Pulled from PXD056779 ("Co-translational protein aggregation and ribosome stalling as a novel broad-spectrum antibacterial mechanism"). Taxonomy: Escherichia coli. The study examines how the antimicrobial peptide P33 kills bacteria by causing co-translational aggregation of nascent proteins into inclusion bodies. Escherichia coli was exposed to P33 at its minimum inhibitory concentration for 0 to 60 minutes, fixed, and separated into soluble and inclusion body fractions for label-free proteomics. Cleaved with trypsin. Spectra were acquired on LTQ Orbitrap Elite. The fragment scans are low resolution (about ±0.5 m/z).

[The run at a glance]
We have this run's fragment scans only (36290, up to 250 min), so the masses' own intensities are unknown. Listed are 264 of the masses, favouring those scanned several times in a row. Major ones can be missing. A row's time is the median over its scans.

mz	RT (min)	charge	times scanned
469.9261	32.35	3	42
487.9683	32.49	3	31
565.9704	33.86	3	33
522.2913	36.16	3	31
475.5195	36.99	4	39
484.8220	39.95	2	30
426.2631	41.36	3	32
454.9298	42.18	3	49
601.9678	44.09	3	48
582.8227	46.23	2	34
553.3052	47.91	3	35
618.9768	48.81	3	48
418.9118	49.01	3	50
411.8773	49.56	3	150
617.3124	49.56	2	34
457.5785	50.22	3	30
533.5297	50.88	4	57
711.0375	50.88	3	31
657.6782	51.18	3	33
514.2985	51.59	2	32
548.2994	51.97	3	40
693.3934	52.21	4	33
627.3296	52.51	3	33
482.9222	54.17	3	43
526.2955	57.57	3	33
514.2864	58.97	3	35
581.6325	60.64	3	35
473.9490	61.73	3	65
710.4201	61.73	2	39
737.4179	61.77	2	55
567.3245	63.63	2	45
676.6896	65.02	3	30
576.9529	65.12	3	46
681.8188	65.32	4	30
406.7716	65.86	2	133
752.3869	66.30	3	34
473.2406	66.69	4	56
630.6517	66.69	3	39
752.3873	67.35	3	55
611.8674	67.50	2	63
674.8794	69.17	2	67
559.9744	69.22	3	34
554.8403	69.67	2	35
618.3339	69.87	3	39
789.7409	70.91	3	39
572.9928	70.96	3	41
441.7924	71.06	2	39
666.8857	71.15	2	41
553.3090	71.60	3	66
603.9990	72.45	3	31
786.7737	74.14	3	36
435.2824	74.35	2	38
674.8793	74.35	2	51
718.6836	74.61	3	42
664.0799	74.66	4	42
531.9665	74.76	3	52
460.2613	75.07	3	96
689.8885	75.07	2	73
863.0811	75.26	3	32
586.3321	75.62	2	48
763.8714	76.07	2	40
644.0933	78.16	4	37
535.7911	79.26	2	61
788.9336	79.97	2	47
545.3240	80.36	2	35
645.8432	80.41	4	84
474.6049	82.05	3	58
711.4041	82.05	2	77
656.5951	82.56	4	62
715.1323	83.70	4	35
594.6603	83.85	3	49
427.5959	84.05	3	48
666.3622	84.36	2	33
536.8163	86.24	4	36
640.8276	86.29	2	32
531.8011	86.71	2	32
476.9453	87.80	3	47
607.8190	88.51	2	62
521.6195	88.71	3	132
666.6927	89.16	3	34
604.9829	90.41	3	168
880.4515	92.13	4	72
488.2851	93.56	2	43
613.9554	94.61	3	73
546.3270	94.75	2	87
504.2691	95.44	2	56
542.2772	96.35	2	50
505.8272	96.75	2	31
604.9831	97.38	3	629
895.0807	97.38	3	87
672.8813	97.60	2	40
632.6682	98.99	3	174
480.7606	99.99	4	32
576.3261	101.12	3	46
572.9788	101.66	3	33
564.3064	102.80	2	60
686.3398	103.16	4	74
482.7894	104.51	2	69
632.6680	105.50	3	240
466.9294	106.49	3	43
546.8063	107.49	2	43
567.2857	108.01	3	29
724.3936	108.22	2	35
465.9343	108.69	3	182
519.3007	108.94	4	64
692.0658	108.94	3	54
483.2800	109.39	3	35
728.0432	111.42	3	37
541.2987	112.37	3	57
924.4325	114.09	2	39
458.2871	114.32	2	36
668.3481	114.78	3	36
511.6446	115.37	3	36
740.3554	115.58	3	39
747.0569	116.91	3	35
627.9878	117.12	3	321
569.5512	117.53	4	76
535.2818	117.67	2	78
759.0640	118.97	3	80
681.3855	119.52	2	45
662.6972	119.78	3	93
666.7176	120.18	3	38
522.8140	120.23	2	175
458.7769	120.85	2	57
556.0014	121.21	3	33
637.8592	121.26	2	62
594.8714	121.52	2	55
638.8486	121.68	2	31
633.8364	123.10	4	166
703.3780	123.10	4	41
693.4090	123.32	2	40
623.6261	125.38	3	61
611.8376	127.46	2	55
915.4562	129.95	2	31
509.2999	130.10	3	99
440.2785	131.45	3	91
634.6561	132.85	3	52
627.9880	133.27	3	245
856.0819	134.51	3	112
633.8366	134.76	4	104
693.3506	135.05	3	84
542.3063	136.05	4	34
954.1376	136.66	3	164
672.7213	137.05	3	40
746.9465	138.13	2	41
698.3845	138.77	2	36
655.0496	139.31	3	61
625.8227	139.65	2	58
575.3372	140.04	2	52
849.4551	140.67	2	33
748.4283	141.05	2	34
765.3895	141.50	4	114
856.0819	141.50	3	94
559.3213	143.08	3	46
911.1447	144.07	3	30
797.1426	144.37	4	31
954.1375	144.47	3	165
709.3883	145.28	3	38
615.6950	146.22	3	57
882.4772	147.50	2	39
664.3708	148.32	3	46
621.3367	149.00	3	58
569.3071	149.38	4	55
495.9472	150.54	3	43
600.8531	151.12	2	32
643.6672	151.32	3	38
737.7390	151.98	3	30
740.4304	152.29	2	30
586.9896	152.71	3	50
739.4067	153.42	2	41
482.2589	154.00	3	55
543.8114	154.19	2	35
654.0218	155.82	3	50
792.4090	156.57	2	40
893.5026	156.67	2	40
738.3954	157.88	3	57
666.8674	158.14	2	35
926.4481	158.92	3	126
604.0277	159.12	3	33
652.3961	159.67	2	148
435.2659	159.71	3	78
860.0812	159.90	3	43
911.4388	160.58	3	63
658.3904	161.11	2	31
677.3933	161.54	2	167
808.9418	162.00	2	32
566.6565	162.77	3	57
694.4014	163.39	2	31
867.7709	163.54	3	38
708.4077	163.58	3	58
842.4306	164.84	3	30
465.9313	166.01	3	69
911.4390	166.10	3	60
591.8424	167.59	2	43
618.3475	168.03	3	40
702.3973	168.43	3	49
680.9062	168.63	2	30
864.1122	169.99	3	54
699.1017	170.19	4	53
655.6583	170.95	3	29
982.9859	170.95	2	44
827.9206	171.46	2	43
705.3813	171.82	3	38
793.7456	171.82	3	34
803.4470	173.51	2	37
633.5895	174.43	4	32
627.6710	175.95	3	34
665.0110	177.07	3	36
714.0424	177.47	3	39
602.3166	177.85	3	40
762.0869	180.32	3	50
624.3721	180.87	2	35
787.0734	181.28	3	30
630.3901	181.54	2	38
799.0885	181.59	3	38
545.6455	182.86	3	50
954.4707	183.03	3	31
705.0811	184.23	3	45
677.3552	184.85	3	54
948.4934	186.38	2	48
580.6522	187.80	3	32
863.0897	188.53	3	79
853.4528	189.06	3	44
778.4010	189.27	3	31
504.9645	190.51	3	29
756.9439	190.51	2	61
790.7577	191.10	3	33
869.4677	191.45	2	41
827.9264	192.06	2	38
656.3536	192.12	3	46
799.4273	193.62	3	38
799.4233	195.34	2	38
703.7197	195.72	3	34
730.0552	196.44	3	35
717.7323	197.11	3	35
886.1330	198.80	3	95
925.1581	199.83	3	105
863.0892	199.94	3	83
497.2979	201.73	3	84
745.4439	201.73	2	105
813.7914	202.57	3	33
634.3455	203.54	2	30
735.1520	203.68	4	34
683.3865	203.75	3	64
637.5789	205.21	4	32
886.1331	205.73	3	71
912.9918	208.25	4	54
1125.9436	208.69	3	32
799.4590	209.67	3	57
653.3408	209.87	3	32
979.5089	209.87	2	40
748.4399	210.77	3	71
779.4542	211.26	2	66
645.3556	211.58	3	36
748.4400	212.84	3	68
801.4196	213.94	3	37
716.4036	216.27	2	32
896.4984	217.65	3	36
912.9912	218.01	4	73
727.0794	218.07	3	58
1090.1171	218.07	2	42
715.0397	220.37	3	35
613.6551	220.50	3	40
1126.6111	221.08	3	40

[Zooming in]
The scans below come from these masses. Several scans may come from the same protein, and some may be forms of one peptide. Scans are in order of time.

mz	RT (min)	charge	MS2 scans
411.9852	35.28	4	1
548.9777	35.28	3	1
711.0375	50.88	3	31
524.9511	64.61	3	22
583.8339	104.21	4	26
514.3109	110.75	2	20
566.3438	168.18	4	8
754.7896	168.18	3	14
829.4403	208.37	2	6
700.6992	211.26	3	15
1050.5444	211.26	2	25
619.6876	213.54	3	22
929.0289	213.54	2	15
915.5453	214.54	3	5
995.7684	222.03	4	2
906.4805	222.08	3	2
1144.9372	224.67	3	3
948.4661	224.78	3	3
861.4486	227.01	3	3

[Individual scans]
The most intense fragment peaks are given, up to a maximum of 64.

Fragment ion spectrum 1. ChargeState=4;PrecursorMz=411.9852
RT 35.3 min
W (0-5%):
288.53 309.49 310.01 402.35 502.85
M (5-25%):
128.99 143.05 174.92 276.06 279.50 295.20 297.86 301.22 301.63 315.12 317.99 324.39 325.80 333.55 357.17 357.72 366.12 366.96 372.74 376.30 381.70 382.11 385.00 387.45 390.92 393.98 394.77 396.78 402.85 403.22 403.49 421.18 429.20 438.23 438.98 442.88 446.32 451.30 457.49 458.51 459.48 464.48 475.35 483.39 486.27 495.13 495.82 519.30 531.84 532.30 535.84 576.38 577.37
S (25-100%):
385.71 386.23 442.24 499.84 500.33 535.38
Best hit: FKAGATADLGVSVRPR
How sure: 99%
Other possibilities: -
Fragment ions: {"y7(2+)": 385.71, "y8(2+)": 442.24, "y9(2+)": 499.84, "y10(2+)": 535.38, "b2": 276.06, "b5": 475.35, "b6": 576.38, "b8(2+)": 381.70, "b9(2+)": 438.23}

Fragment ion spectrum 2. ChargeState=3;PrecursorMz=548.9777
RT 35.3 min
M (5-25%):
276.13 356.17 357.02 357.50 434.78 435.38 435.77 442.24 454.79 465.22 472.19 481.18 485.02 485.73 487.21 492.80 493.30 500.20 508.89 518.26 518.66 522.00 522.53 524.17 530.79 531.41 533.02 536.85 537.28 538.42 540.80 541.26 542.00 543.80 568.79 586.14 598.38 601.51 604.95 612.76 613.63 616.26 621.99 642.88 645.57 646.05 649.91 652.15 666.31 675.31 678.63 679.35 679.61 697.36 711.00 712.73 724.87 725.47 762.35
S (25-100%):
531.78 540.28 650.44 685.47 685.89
Best hit: FKAGATADLGVSVRPR
How sure: 90%
Other possibilities: -
Fragment ions: {"y8(2+)": 442.24, "y11(2+)": 586.14, "y13(2+)": 649.91, "y14(2+)": 685.47, "b2": 276.13, "b8": 762.35, "y15(3+) or y9(2+)": 500.20}

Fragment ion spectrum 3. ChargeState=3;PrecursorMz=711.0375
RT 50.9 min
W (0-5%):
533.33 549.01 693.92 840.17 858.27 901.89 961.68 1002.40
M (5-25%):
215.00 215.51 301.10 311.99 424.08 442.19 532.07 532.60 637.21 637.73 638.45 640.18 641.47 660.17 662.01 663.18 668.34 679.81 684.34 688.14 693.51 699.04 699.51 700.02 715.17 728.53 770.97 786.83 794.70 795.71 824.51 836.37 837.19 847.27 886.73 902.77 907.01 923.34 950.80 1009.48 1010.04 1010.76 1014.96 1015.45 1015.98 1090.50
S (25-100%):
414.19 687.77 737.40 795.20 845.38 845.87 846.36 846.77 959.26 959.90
Best hit: ITNITDVTPIPHN[Deamidated]GC[Carbamidomethyl]RPPK
How sure: 85%
Other possibilities: other [15%]
Fragment ions: {"y9(2+)": 532.07, "y11(2+)": 637.21, "y12(2+)": 687.77, "y13(2+)": 737.40, "y14(2+)": 795.20, "y15(2+)": 845.38, "y16(2+)": 901.89, "y17(2+)": 959.26, "y18(2+)": 1009.48, "b2": 215.00, "b4": 442.19, "b8": 858.27, "a3": 301.10, "a4": 414.19}

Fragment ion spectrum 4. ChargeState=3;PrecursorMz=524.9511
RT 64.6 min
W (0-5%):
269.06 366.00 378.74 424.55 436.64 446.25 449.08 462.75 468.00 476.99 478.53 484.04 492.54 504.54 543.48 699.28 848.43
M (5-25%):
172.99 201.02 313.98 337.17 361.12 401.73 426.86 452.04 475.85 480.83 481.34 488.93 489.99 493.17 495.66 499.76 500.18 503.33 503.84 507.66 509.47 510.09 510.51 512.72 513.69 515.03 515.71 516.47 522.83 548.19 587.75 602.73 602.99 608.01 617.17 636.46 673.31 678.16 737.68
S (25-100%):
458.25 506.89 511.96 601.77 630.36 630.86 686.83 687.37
Best hit: SLIGPDGEQYKLPR
How sure: 30%
Other possibilities: AELTADLIWLSANR [30%]; other [40%]
Fragment ions (top candidate): {"y8(2+)": 495.66, "y10(2+)": 601.77, "y10(3+)": 401.73, "y11(2+)": 630.36, "y12(2+)": 686.83, "b2": 201.02, "a2": 172.99, "y12(3+) or y7-H2O(2+)": 458.25}

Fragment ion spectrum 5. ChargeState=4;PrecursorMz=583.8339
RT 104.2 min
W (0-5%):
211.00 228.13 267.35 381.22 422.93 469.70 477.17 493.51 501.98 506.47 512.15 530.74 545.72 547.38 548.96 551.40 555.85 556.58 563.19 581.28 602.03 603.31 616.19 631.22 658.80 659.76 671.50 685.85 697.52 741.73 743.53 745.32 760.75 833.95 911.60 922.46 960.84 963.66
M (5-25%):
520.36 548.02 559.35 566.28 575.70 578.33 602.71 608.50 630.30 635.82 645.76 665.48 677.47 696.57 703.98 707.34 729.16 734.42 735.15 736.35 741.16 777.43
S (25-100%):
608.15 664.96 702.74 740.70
Best hit: LPVPAPMAVGAIQTRLVDQSLR
How sure: 90%
Other possibilities: -
Fragment ions: {"y10(2+)": 608.15, "y11(2+)": 664.96, "y18(2+)": 963.66, "y21(3+)": 740.70, "b2": 211.00, "b8": 777.43}

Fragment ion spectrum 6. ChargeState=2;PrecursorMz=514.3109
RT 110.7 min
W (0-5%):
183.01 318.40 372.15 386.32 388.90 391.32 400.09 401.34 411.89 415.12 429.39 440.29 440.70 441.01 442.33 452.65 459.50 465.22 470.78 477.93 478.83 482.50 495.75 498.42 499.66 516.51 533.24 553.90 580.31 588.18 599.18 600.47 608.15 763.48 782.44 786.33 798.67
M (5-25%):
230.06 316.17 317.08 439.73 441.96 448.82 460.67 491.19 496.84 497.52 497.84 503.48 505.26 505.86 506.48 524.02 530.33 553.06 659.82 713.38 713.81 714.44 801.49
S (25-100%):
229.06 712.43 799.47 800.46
Best hit: RVEITLSPL
How sure: 99%
Other possibilities: -
Fragment ions: {"y2": 229.06, "y3": 316.17, "y5": 530.33, "b6": 712.43, "b7": 799.47, "b7-NH3": 782.44, "p-H2O(2+)": 505.26, "b6 M+1": 713.38, "b7 M+1": 800.46}

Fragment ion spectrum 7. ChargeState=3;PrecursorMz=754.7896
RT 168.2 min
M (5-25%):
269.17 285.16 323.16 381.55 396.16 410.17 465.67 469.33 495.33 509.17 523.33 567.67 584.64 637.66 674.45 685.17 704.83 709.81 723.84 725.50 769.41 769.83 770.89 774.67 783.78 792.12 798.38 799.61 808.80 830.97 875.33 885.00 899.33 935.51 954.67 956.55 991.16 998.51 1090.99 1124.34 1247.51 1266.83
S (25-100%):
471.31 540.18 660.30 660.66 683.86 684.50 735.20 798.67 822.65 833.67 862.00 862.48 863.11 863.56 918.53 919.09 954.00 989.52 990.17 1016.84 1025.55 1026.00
Best hit: NVAAALGKPLSELTVTILAKPR
How sure: 99%
Other possibilities: -
Fragment ions: {"y4": 471.31, "y5": 584.64, "y7": 798.67, "y14(2+)": 769.83, "y15(2+)": 833.67, "y16(2+)": 862.00, "y17(2+)": 918.53, "y19(2+)": 989.52, "y20(2+)": 1025.55, "b3": 285.16, "b8": 725.50, "b9": 822.65, "b10": 935.51, "b14(2+)": 683.86, "b16(2+)": 783.78, "b6-NH3": 523.33, "b16-H2O(2+)": 774.67, "y7 M+1": 799.61}

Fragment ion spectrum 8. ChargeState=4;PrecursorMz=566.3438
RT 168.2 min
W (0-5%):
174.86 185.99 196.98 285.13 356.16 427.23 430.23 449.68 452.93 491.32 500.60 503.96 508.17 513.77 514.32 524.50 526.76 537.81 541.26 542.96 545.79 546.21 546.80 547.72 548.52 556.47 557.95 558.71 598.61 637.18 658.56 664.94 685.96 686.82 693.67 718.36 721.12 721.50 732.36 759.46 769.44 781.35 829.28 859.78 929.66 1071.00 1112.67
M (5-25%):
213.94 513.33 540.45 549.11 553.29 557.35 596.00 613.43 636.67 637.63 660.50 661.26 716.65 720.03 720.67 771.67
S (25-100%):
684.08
Best hit: NVAAALGKPLSELTVTILAKPR
How sure: 99%
Other possibilities: -
Fragment ions: {"y13(2+)": 720.67, "y14(2+)": 769.44, "y19(3+)": 660.50, "b3": 285.13, "b6": 540.45, "b6 M+1": 541.26}

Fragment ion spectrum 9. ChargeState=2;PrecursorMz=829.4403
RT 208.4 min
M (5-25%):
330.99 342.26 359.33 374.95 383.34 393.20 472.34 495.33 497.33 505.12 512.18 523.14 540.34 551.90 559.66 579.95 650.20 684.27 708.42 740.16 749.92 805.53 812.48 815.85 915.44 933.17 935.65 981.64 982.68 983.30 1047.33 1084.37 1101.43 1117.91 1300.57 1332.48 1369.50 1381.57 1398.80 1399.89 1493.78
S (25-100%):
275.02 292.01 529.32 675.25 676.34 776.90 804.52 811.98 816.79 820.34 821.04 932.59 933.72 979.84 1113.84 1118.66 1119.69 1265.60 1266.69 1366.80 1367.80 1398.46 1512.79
Best hit: YQTFWQQFGLVLK
How sure: 99%
Other possibilities: -
Fragment ions: {"y3": 359.33, "y4": 472.34, "y5": 529.32, "y6": 676.34, "y7": 804.52, "y8": 932.59, "y9": 1118.66, "y10": 1265.60, "y11": 1366.80, "b2": 292.01, "b3": 393.20, "b4": 540.34, "b11": 1398.46, "y3-NH3": 342.26, "y8-NH3": 915.44, "b2-NH3": 275.02, "b3-H2O": 374.95, "b4-NH3": 523.14, "b5-H2O": 708.42, "b11-NH3": 1381.57, "b12-H2O": 1493.78, "a4": 512.18, "a8 or y9-NH3": 1101.43, "p-H2O(2+)": 820.34, "y7 M+1": 805.53, "y10 M+1": 1266.69, "y11 M+1": 1367.80}

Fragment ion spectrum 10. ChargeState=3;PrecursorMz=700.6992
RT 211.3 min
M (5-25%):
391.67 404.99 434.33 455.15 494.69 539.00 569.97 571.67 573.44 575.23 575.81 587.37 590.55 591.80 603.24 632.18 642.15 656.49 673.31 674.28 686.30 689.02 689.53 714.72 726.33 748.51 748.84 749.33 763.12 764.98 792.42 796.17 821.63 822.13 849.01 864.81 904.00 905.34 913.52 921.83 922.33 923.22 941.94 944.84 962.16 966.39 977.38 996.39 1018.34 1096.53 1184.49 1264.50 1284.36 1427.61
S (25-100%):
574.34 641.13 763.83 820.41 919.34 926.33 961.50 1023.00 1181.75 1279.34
Best hit: YIQTVWGLGYVFVPDGSKA
How sure: 90%
Other possibilities: -
Fragment ions: {"y6": 574.34, "y7": 673.31, "y8": 820.41, "y9": 919.34, "y14(2+)": 748.51, "b8": 961.50, "b9": 1018.34, "b10": 1181.75, "b11(2+)": 641.13, "b12": 1427.61, "b12(2+)": 714.72, "b13(2+)": 763.83, "b17(2+)": 941.94, "b5-H2O": 587.37, "y6 M+1": 575.23, "y7 M+1": 674.28}

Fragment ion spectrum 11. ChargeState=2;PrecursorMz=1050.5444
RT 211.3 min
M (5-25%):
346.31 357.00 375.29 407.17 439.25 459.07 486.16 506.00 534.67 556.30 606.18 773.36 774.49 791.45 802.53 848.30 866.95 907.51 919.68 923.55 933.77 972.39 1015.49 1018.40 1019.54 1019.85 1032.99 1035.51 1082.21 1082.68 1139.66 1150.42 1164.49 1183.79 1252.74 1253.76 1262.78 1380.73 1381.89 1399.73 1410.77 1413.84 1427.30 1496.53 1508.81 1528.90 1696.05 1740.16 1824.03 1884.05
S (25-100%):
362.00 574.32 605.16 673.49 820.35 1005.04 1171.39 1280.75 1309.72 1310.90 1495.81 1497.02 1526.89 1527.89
Same neutral mass as scan 10, in a different charge state and at about the same time. Recurring here: scan 10's b9, y6, y7, y8 and y9.
Best hit: YIQTVWGLGYVFVPDGSKA
How sure: 99%
Other possibilities: -
Fragment ions: {"y6": 574.32, "y7": 673.49, "y8": 820.35, "y9": 919.68, "y10": 1082.68, "y11": 1139.66, "y12": 1252.74, "y13": 1309.72, "y14": 1495.81, "y16": 1696.05, "y17": 1824.03, "b6": 791.45, "b9": 1018.40, "b11": 1280.75, "b13": 1526.89, "y6-H2O": 556.30, "y8-H2O": 802.53, "b6-H2O": 773.36, "b6-NH3": 774.49, "b11-H2O": 1262.78, "b12-NH3": 1410.77, "b13-H2O": 1508.81, "a12": 1399.73, "y12 M+1": 1253.76, "y13 M+1": 1310.90, "b13 M+1": 1527.89}

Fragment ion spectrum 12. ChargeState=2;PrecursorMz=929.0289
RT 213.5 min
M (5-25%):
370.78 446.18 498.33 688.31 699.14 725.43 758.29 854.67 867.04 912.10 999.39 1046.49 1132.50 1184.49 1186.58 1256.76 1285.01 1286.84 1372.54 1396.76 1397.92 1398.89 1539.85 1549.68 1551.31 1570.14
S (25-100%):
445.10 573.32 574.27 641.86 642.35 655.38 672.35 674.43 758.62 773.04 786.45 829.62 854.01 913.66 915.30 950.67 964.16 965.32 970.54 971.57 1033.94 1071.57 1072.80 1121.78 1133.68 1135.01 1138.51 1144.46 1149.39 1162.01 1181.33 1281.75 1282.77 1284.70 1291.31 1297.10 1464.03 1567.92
Best hit: LSLFDPLTGQIVSTIPR
How sure: 99%
Other possibilities: -
Fragment ions: {"y5": 573.32, "y6": 672.35, "y8": 913.66, "y9": 970.54, "y10": 1071.57, "y12": 1281.75, "y12(2+)": 641.86, "y13": 1396.76, "y13(2+)": 699.14, "b7": 786.45, "b12": 1284.70, "b15-H2O": 1567.92, "a12": 1256.76, "b6-H2O or y6-NH3": 655.38, "y9 M+1": 971.57}

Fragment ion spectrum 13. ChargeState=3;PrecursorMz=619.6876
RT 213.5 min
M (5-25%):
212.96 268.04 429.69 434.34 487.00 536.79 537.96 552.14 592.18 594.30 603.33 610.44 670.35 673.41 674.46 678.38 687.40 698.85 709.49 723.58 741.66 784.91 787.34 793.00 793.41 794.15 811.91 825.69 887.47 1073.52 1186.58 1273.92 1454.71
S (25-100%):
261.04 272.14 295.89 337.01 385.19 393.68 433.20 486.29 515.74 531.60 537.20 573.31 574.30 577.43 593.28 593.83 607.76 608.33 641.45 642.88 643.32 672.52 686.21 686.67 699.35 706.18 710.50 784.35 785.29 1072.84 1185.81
The same neutral mass as scan 12, in a different charge state and at about the same time. Recurring here: scan 12's y5, y6, y12(2+) and y13(2+).
Best hit: LSLFDPLTGQIVSTIPR
How sure: 99%
Other possibilities: -
Fragment ions: {"y2": 272.14, "y3": 385.19, "y4": 486.29, "y5": 573.31, "y6": 672.52, "y12(2+)": 641.45, "y13(2+)": 699.35, "b8": 887.47, "b10(2+)": 537.20, "b11": 1185.81, "b11(2+)": 593.83, "b12(2+)": 643.32, "b13(2+)": 686.21, "b15(2+)": 793.41, "b14-H2O": 1454.71, "b15-H2O(2+)": 784.35}

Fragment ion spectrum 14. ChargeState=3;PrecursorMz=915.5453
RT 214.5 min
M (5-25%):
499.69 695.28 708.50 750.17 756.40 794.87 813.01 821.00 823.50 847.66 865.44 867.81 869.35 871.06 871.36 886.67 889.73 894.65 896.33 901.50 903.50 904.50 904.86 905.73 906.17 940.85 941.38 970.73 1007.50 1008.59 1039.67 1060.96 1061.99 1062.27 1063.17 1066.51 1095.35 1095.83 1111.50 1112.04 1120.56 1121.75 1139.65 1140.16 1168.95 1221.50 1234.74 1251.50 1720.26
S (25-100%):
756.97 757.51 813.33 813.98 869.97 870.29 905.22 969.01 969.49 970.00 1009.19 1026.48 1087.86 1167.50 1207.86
Best hit: LLALGGVALGAAILPTPAFATLSTPRPR
How sure: 90%
Other possibilities: -
Fragment ions: {"y15(2+)": 813.33, "y16(2+)": 869.97, "y17(2+)": 905.22, "y18(2+)": 940.85, "y19(2+)": 969.49, "y21(2+)": 1060.96, "y23(2+)": 1139.65, "y24(2+)": 1167.50, "b12": 1007.50, "b13": 1120.56, "b8 or y6-H2O": 695.28, "b13 M+1": 1121.75}

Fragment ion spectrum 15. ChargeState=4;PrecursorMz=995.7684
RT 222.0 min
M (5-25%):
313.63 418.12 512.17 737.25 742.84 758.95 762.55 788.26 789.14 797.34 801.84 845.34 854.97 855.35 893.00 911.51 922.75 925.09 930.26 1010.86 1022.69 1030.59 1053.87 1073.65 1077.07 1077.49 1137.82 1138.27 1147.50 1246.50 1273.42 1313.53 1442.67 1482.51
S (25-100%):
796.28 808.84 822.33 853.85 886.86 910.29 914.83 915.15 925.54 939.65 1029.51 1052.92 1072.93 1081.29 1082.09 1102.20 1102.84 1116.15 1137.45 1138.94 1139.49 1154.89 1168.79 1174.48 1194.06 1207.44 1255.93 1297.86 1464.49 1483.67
Best hit: SFLESLGSDQAKDSQLIGQFGVGFYSAFIVADKVTVR
How sure: 90%
Other possibilities: -
Fragment ions: {"y7": 788.26, "y10": 1147.50, "y17(2+)": 915.15, "y19(2+)": 1052.92, "y20(2+)": 1081.29, "y21(2+)": 1137.45, "y21(3+)": 758.95, "y22(2+)": 1194.06, "y31(3+)": 1102.20, "y33(3+)": 1168.79, "b16(2+)": 853.85, "b22(2+)": 1154.89, "b12-NH3": 1246.50}

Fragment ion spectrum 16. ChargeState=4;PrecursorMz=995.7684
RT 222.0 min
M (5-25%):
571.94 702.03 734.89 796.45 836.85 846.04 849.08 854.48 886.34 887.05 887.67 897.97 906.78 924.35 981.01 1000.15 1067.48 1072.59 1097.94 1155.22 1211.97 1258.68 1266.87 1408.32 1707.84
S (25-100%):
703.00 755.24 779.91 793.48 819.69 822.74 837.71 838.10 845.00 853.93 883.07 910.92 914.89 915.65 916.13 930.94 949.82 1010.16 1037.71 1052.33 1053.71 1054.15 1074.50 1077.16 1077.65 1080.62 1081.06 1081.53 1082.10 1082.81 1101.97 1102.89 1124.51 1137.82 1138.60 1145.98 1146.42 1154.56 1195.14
The same precursor as scan 15 and at about the same time. The peaks in common include that scan's b16(2+), b22(2+), y20(2+), y21(2+) and y31(3+).
Best hit: SFLESLGSDQAKDSQLIGQFGVGFYSAFIVADKVTVR
How sure: 90%
Other possibilities: -
Fragment ions: {"y8": 887.67, "y13(2+)": 734.89, "y19(2+)": 1052.33, "y20(2+)": 1081.06, "y21(2+)": 1137.82, "y22(3+)": 796.45, "y23(2+)": 1258.68, "y25(3+)": 906.78, "y29(3+)": 1054.15, "y31(3+)": 1101.97, "y34(3+)": 1211.97, "b16(2+)": 853.93, "b22(2+)": 1154.56, "b20-H2O(2+)": 1067.48, "b27-H2O(2+)": 1408.32, "a8": 793.48}

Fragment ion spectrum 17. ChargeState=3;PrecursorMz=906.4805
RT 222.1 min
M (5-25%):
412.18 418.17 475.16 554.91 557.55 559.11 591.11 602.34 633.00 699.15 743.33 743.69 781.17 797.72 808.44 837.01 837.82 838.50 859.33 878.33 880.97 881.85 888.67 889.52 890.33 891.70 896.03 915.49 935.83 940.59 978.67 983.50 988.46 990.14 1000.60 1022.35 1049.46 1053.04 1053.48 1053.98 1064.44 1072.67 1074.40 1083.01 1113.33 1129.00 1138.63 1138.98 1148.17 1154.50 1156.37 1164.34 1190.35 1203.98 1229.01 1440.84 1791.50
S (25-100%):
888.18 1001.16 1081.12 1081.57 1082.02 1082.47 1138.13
Compared with scan 15, the neutral mass is about 1262.62 Da lighter. Recurring here: scan 15's y17(2+), y19(2+) and y20(2+).
Best hit: DSQLIGQFGVGFYSAFIVADKVTVR
How sure: 90%
Other possibilities: -
Fragment ions: {"y5": 602.34, "y9": 1000.60, "y14(2+)": 808.44, "y15(2+)": 837.01, "y17(2+)": 915.49, "y18(2+)": 988.46, "y19(2+)": 1053.04, "y20(2+)": 1081.57, "b8": 889.52, "b16(2+)": 859.33, "b19(2+)": 1001.16, "y9-NH3": 983.50, "y16-NH3(2+)": 878.33}

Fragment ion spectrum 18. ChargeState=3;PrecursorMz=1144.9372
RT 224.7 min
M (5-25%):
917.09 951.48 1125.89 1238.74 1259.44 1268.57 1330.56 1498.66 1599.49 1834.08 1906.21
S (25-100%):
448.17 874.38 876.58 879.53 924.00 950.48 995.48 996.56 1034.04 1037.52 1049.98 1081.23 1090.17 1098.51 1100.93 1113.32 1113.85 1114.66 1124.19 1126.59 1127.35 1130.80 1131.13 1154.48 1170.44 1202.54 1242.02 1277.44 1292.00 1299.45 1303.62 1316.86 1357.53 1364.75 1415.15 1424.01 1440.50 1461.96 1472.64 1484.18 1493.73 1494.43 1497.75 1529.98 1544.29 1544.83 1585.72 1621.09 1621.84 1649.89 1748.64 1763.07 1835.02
Best hit: ILIVEDDTLLLQGLILAAQTEGYAC[Carbamidomethyl]DGVTTAR
How sure: 90%
Other possibilities: -
Fragment ions: {"y4": 448.17, "y8": 879.53, "y9": 950.48, "y10": 1113.32, "y11": 1170.44, "y12": 1299.45, "y15": 1599.49, "y20(2+)": 1034.04, "y21(2+)": 1098.51, "y22(2+)": 1154.48, "y28(2+)": 1497.75, "b10": 1125.89, "b11": 1238.74, "b13": 1424.01, "b15": 1649.89, "b16": 1763.07, "b17": 1834.08, "b23(2+)": 1242.02, "b25(2+)": 1357.53, "b26(2+)": 1415.15, "b28(2+)": 1493.73, "b29(2+)": 1544.29, "b28-H2O(2+)": 1484.18, "b31-H2O(2+)": 1621.09, "y9 M+1": 951.48}

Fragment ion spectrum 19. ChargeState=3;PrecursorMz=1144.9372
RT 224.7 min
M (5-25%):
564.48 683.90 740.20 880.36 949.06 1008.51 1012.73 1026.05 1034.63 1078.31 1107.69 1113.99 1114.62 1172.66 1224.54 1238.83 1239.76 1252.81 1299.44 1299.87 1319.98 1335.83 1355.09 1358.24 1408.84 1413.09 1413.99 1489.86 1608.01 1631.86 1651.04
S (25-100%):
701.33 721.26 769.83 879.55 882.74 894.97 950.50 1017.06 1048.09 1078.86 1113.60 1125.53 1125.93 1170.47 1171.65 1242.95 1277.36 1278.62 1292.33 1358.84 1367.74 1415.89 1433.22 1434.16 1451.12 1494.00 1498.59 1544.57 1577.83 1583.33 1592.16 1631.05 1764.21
Same precursor as scan 18 and at about the same time. Shared peaks include scan 18's b10, b11, y8, y9, y10, y11 and y12.
Best hit: ILIVEDDTLLLQGLILAAQTEGYAC[Carbamidomethyl]DGVTTAR
How sure: 90%
Other possibilities: -
Fragment ions: {"y8": 879.55, "y9": 950.50, "y10": 1113.60, "y11": 1170.47, "y12": 1299.44, "y18(2+)": 949.06, "y27(2+)": 1433.22, "b9": 1012.73, "b10": 1125.93, "b11": 1238.83, "b19(2+)": 1017.06, "b10-H2O": 1107.69, "y8 M+1": 880.36}

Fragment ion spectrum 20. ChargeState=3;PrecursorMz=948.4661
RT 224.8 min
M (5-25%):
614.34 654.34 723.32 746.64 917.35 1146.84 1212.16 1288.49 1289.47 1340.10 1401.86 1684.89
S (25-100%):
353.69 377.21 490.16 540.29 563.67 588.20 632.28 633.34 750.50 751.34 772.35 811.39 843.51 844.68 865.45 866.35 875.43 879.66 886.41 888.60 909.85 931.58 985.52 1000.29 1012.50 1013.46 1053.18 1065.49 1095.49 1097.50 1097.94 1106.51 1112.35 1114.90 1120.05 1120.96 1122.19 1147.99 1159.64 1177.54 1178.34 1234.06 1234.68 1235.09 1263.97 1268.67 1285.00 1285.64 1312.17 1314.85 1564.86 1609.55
Best hit: YLQQVNESFGFELEFFDFLLTEK
How sure: 99%
Other possibilities: -
Fragment ions: {"y3": 377.21, "y4": 490.16, "y6": 750.50, "y7": 865.45, "y8": 1012.50, "y9": 1159.64, "y10": 1288.49, "y11": 1401.86, "y18(2+)": 1106.51, "b5": 632.28, "b7": 875.43, "b14": 1684.89, "b19(2+)": 1177.54, "b20(2+)": 1234.06, "b21(2+)": 1285.00, "y18-H2O(2+)": 1097.50, "b5-H2O": 614.34, "b22-H2O(2+)": 1340.10, "y8 M+1": 1013.46, "y10 M+1": 1289.47}

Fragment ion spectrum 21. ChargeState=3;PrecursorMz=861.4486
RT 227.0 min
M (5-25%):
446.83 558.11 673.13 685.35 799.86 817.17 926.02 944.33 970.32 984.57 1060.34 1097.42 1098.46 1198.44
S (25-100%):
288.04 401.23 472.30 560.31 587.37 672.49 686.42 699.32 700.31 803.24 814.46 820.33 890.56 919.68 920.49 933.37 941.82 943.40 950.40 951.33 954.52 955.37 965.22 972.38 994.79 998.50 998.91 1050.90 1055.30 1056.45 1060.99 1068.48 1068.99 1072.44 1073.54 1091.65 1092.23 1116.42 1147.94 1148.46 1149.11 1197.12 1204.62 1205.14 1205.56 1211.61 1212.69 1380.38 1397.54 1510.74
Best hit: YGIILDGAFFNWLEENLDALLR
How sure: 99%
Other possibilities: -
Fragment ions: {"y2": 288.04, "y3": 401.23, "y4": 472.30, "y5": 587.37, "y6": 700.31, "y7": 814.46, "y8": 943.40, "y9": 1072.44, "y11(2+)": 686.42, "y13(2+)": 817.17, "y14(2+)": 890.56, "y15(2+)": 926.02, "y16(2+)": 954.52, "y18(2+)": 1068.48, "b5": 560.31, "b8": 803.24, "b9": 950.40, "b10": 1097.42, "b11": 1211.61, "b12": 1397.54, "b12(2+)": 699.32, "b13": 1510.74, "b14(2+)": 820.33, "b16(2+)": 941.82, "b17(2+)": 998.50, "b18(2+)": 1056.45, "b19(2+)": 1091.65, "b20(2+)": 1148.46, "b21(2+)": 1204.62, "y8 M+1": 944.33, "b9 M+1": 951.33, "y9 M+1": 1073.54}

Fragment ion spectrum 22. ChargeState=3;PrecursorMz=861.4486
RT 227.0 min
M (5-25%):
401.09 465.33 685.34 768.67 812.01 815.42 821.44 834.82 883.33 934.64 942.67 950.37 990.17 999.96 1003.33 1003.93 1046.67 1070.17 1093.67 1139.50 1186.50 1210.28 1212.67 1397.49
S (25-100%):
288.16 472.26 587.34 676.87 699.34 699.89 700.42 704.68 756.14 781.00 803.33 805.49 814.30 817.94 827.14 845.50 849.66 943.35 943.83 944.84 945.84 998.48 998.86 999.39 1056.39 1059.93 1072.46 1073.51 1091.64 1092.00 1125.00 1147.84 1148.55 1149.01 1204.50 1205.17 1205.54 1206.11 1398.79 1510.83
Same precursor as scan 21 and at about the same time. Shared peaks include scan 21's b21(2+), y2, y4, y5, y6, y7, y8 and y9.
Best hit: YGIILDGAFFNWLEENLDALLR
How sure: 99%
Other possibilities: -
Fragment ions: {"y2": 288.16, "y4": 472.26, "y5": 587.34, "y6": 700.42, "y7": 814.30, "y8": 943.35, "y9": 1072.46, "y19(2+)": 1125.00, "y21(2+)": 1210.28, "b8": 803.33, "b9": 950.37, "b12(2+)": 699.34, "b13": 1510.83, "b13(2+)": 756.14, "b17(2+)": 998.86, "b18(2+)": 1056.39, "b19(2+)": 1091.64, "b20(2+)": 1147.84, "b21(2+)": 1204.50}

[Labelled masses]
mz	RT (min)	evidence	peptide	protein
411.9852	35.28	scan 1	FKAGATADLGVSVRPR	tsaD
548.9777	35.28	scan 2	FKAGATADLGVSVRPR	tsaD
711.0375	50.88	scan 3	ITNITDVTPIPHN[Deamidated]GC[Carbamidomethyl]RPPK	rpsK
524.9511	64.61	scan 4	SLIGPDGEQYKLPR (only a guess)	arcA, if the peptide is right
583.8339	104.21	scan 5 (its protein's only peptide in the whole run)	LPVPAPMAVGAIQTRLVDQSLR	gltB (rests on one peptide)
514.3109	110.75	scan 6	RVEITLSPL	yiaD
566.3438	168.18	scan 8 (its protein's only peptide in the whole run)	NVAAALGKPLSELTVTILAKPR	glpX (rests on one peptide)
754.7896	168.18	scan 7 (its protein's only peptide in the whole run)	NVAAALGKPLSELTVTILAKPR	glpX (rests on one peptide)
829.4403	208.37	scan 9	YQTFWQQFGLVLK	htpG
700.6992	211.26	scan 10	YIQTVWGLGYVFVPDGSKA	ompR
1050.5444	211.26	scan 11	YIQTVWGLGYVFVPDGSKA	ompR
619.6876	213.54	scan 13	LSLFDPLTGQIVSTIPR	uvrB
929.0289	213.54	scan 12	LSLFDPLTGQIVSTIPR	uvrB
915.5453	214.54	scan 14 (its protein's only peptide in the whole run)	LLALGGVALGAAILPTPAFATLSTPRPR	mepK (rests on one peptide)
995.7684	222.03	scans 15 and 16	SFLESLGSDQAKDSQLIGQFGVGFYSAFIVADKVTVR	htpG
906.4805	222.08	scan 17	DSQLIGQFGVGFYSAFIVADKVTVR	htpG
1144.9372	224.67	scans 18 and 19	ILIVEDDTLLLQGLILAAQTEGYAC[Carbamidomethyl]DGVTTAR	basR
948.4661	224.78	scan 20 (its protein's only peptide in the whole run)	YLQQVNESFGFELEFFDFLLTEK	ldhA (rests on one peptide)
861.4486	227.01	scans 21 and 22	YGIILDGAFFNWLEENLDALLR	aroB

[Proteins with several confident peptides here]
- Scans 9, 15, 16 and 17: 3 peptides of Chaperone protein HtpG (htpG, P0A6Z5). These scans cover residues 104-140 and 371-383 of its 624 residues.